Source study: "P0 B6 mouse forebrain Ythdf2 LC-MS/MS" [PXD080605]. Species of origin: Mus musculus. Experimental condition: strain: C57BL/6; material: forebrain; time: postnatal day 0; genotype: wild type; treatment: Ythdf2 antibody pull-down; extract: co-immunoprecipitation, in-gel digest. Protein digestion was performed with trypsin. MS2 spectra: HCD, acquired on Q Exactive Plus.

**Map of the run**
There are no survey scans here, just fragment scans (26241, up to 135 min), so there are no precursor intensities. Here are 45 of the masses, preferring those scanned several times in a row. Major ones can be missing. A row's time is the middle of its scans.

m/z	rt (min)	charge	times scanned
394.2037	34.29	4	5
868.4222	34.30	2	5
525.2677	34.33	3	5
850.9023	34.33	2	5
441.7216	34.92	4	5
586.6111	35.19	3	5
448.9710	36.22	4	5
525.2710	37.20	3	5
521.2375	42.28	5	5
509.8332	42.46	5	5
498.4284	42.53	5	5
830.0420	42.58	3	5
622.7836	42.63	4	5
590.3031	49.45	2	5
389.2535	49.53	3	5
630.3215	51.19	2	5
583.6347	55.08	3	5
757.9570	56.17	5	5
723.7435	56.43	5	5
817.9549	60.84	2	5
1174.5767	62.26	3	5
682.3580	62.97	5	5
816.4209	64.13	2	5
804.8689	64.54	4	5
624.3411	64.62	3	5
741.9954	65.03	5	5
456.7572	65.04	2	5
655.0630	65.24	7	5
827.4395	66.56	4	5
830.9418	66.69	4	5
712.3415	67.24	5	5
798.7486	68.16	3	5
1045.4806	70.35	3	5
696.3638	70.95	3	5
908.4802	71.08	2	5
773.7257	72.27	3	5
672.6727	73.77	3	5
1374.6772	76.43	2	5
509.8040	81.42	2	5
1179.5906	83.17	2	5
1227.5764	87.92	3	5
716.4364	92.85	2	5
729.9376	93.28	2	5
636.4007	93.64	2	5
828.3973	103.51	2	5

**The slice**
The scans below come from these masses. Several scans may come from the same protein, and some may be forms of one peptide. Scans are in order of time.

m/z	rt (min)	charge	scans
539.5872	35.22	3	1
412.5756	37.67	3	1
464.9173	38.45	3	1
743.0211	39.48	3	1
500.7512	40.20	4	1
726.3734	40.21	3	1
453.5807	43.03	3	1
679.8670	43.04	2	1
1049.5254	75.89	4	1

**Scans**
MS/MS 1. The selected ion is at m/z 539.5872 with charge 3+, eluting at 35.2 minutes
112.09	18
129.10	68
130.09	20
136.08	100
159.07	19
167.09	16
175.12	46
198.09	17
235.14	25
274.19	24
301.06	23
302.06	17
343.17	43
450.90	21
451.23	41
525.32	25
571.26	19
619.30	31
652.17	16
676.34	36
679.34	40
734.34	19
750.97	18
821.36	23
Interpreted peaks: Imm-R-NH3 112.09; y1 175.12; y2 274.19; b3 343.17; y5 619.30; y6 734.34; y7 821.36
Ranking:
- REGPIGGESDSEEVR (prob. 90%)
Protein: Microtubule cross-linking factor 3 (Mtcl3, Q6NZL0)

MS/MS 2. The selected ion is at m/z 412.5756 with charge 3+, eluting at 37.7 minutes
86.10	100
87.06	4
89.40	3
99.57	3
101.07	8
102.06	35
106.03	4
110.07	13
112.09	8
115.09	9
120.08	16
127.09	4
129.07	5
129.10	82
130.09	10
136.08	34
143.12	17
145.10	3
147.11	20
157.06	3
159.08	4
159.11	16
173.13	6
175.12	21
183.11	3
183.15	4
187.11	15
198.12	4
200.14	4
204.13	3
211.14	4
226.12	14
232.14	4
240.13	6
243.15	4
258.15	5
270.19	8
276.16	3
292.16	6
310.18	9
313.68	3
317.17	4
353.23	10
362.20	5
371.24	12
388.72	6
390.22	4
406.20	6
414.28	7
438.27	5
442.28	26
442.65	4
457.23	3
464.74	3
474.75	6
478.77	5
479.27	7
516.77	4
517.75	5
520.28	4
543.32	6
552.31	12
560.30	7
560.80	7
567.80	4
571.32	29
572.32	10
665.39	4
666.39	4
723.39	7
Interpreted peaks: Imm-L/I 86.10; Imm-N 87.06; Imm-E 102.06; Imm-R-NH3 112.09; b2-NH3 2+ 127.09; y1-H2O 129.10; y1-NH3 130.09; Imm-Y 136.08; y1 147.11; b2 270.19; y2-H2O 292.16; y2 310.18; b3-H2O 353.23; b3 371.24; y6-H2O 2+ 388.72; internal-NKY 406.20; a4 414.28; y3 438.27; b4 442.28; a5 543.32; y4 552.31; b5 571.32; y5 665.39; b6-H2O 666.39
Ranking:
- RITAELNKYK (prob. 99%)
Protein: Microtubule cross-linking factor 3 (Mtcl3, Q6NZL0)

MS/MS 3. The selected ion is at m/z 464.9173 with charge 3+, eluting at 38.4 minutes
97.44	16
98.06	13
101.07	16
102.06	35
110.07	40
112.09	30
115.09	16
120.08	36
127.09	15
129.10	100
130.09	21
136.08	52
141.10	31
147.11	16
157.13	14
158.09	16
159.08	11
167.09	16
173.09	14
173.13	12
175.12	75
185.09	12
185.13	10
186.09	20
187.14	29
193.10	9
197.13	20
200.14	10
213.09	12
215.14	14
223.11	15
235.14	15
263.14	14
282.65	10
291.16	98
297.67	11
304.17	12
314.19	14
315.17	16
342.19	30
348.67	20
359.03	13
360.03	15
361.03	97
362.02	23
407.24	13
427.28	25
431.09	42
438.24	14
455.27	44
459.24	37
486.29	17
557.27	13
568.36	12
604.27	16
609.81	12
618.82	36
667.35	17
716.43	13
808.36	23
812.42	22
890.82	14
Interpreted peaks: Imm-E 102.06; Imm-R-NH3 112.09; Imm-Y 136.08; y1-NH3 158.09; y1 175.12; y4-NH3 2+ 282.65; y4 2+ 291.16; a3 314.19; b3 342.19; y5 2+ 348.67; a4 427.28; b4-NH3 438.24; b4 455.27; precursor-NH3 3+ 459.24; b5 568.36; y10 2+ 618.82; y6-NH3 808.36; b7 812.42
Ranking:
- RANILEDSYRR (prob. 99%)
Protein: E3 ubiquitin-protein ligase NEDD4 (Nedd4, P46935)

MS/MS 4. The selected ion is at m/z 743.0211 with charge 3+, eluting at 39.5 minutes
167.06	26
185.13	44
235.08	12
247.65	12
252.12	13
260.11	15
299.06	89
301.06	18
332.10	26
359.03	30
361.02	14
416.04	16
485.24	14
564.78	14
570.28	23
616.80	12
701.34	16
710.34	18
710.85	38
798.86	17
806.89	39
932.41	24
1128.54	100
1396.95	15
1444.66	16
Interpreted peaks: b2 185.13; internal-C[Carbamidomethyl]GN 332.10; internal-PATSQ 485.24; y10 2+ 564.78; y15 2+ 806.89; y8 932.41; y10 1128.54; y13 1444.66
Ranking:
- LAVC[Carbamidomethyl]GNPATSQPVTSSNH[Carbamidomethyl]SSR (prob. 35%)
Protein: E3 ubiquitin-protein ligase NEDD4 (Nedd4, P46935), if the peptide is right

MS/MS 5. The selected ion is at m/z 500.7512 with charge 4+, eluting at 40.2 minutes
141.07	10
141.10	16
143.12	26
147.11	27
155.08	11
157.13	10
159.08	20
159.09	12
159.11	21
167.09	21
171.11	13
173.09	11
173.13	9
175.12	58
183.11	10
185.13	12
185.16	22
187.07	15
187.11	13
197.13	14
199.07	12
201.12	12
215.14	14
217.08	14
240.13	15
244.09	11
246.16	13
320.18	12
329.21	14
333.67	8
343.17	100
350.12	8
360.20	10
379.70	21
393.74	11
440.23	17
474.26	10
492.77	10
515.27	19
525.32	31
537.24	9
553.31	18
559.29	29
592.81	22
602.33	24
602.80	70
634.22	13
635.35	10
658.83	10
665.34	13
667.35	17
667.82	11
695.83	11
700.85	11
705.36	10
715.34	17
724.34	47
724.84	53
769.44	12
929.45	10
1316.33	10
Interpreted peaks: y1 175.12; internal-GGE 244.09; y5 2+ 329.21; b3 343.17; y6 2+ 393.74; b4 440.23; a5 525.32; b5 553.31; y9 2+ 559.29; y10 2+ 602.80; b7 667.35; y12 2+ 695.83; y13-H2O 2+ 715.34; y13 2+ 724.34; y13 2+ isotope 724.84
Ranking:
- REGPIGGESDSEEVRNIR (prob. 99%)
Protein: Microtubule cross-linking factor 3 (Mtcl3, Q6NZL0)

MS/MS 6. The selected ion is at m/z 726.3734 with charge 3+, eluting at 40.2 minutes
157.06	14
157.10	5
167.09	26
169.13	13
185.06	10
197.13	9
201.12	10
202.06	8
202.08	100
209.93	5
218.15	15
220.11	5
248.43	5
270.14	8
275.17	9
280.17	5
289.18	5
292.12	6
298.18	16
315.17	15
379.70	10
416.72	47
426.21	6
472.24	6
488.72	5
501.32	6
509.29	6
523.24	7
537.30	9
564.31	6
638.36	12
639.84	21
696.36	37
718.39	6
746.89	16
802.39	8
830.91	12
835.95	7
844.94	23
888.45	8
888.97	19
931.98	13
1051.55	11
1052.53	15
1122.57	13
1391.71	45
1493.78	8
Interpreted peaks: internal-PV-CO 169.13; b2-NH3 185.06; internal-PV 197.13; internal-IS 201.12; b2 202.08; internal-PTA 270.14; internal-PVT-H2O 280.17; internal-PVT 298.18; b3 315.17; y4 501.32; y14 2+ 696.36; y15 2+ 746.89; y17 2+ 844.94; y18 2+ 888.45; y19 2+ 931.98; y10 1051.55; y11 1122.57; y14 1391.71
Ranking:
- SNISSPVTPTAASSSSTTPTRK (prob. 90%)
Protein: TP53-binding protein 1 (Tp53bp1, P70399)

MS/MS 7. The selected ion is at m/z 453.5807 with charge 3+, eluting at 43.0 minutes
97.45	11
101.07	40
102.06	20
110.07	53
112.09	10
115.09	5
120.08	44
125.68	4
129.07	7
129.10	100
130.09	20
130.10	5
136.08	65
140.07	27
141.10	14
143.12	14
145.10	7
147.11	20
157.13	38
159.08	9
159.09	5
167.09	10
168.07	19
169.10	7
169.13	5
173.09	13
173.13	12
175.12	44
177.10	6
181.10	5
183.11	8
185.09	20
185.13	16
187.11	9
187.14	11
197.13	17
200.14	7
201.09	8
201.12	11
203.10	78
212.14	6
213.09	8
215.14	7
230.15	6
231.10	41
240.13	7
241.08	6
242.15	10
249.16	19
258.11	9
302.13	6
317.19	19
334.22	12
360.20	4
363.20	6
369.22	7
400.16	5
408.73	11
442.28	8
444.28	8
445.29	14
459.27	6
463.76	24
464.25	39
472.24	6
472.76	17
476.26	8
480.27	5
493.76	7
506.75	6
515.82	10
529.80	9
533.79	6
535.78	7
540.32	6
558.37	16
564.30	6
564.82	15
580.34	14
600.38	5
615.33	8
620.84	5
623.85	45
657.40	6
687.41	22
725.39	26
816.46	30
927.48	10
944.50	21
Interpreted peaks: Imm-Q 101.07; Imm-E 102.06; Imm-R-NH3 112.09; y1 175.12; a2 203.10; b2-H2O 213.09; b2 231.10; b3 302.13; y3 317.19; y7 2+ 408.73; y4 445.29; y8-H2O 2+ 463.76; y8-NH3 2+ 464.25; y8 2+ 472.76; y5 558.37; y10 2+ 564.82; y11-NH3 2+ 620.84; y6 687.41; y7 816.46; y8-NH3 927.48; y8 944.50
Ranking:
- TEALQEELKAAR (prob. 99%)
Protein: Microtubule cross-linking factor 3 (Mtcl3, Q6NZL0)

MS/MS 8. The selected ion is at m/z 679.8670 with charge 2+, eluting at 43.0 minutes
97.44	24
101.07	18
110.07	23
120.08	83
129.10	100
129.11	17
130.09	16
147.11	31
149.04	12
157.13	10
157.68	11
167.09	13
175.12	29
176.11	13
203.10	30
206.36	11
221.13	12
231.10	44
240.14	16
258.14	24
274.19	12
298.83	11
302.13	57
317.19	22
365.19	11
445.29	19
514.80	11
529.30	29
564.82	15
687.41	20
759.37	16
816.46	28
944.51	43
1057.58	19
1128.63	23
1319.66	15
The same neutral mass as scan 7, at another charge and at about the same time. Recurring here: that scan's b3, y1, y3, y4, y6, y7, y8 and y10 2+.
Interpreted peaks: Imm-Q 101.07; y1 175.12; a2 203.10; b2 231.10; b3 302.13; y3 317.19; y4 445.29; y9 2+ 529.30; y10 2+ 564.82; y6 687.41; y7 816.46; y8 944.51; y10 1128.63
Ranking:
- TEALQEELKAAR (prob. 99%)
Protein: Microtubule cross-linking factor 3 (Mtcl3, Q6NZL0)

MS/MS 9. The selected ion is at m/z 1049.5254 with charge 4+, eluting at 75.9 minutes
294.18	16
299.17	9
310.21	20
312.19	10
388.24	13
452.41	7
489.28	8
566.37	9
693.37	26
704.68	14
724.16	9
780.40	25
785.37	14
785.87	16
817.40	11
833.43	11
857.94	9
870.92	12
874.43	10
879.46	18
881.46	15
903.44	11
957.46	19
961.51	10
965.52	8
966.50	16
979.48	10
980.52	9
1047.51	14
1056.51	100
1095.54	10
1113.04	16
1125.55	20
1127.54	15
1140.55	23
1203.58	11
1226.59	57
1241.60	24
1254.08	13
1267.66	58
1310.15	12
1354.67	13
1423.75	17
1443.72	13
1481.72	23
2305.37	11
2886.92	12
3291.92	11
Interpreted peaks: internal-PTL-H2O 294.18; internal-LPV 310.21; internal-PTL 312.19; y3 388.24; y19 3+ 704.68; y13 2+ 785.37; y13 2+ isotope 785.87; b8 817.40; y17 2+ 957.46; y19-H2O 2+ 1047.51; y19 2+ 1056.51; y20 2+ 1113.04; y23 2+ 1267.66
Ranking:
- GGSLQTC[Carbamidomethyl]IFEEQPTLPVLLPTSSGLPPGWEEKQDDRGR (prob. 60%)
Protein: E3 ubiquitin-protein ligase NEDD4 (Nedd4, P46935), if the peptide is right

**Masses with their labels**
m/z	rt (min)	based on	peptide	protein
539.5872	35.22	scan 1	REGPIGGESDSEEVR	Mtcl3
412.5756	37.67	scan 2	RITAELNKYK	Mtcl3
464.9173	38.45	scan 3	RANILEDSYRR	Nedd4
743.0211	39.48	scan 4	LAVC[Carbamidomethyl]GNPATSQPVTSSNH[Carbamidomethyl]SSR (only a guess)	Nedd4, if the peptide is right
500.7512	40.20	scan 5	REGPIGGESDSEEVRNIR	Mtcl3
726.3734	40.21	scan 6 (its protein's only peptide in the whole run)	SNISSPVTPTAASSSSTTPTRK	Tp53bp1 (rests on one peptide)
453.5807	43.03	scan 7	TEALQEELKAAR	Mtcl3
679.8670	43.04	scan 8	TEALQEELKAAR	Mtcl3
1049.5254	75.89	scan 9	GGSLQTC[Carbamidomethyl]IFEEQPTLPVLLPTSSGLPPGWEEKQDDRGR (uncertain)	Nedd4, if the peptide is right

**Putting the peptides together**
- Scans 1, 2, 5, 7 and 8: 4 peptides of Microtubule cross-linking factor 3 (Mtcl3, Q6NZL0). These scans cover residues 670-679, 696-707 and 771-788 of its 945 residues.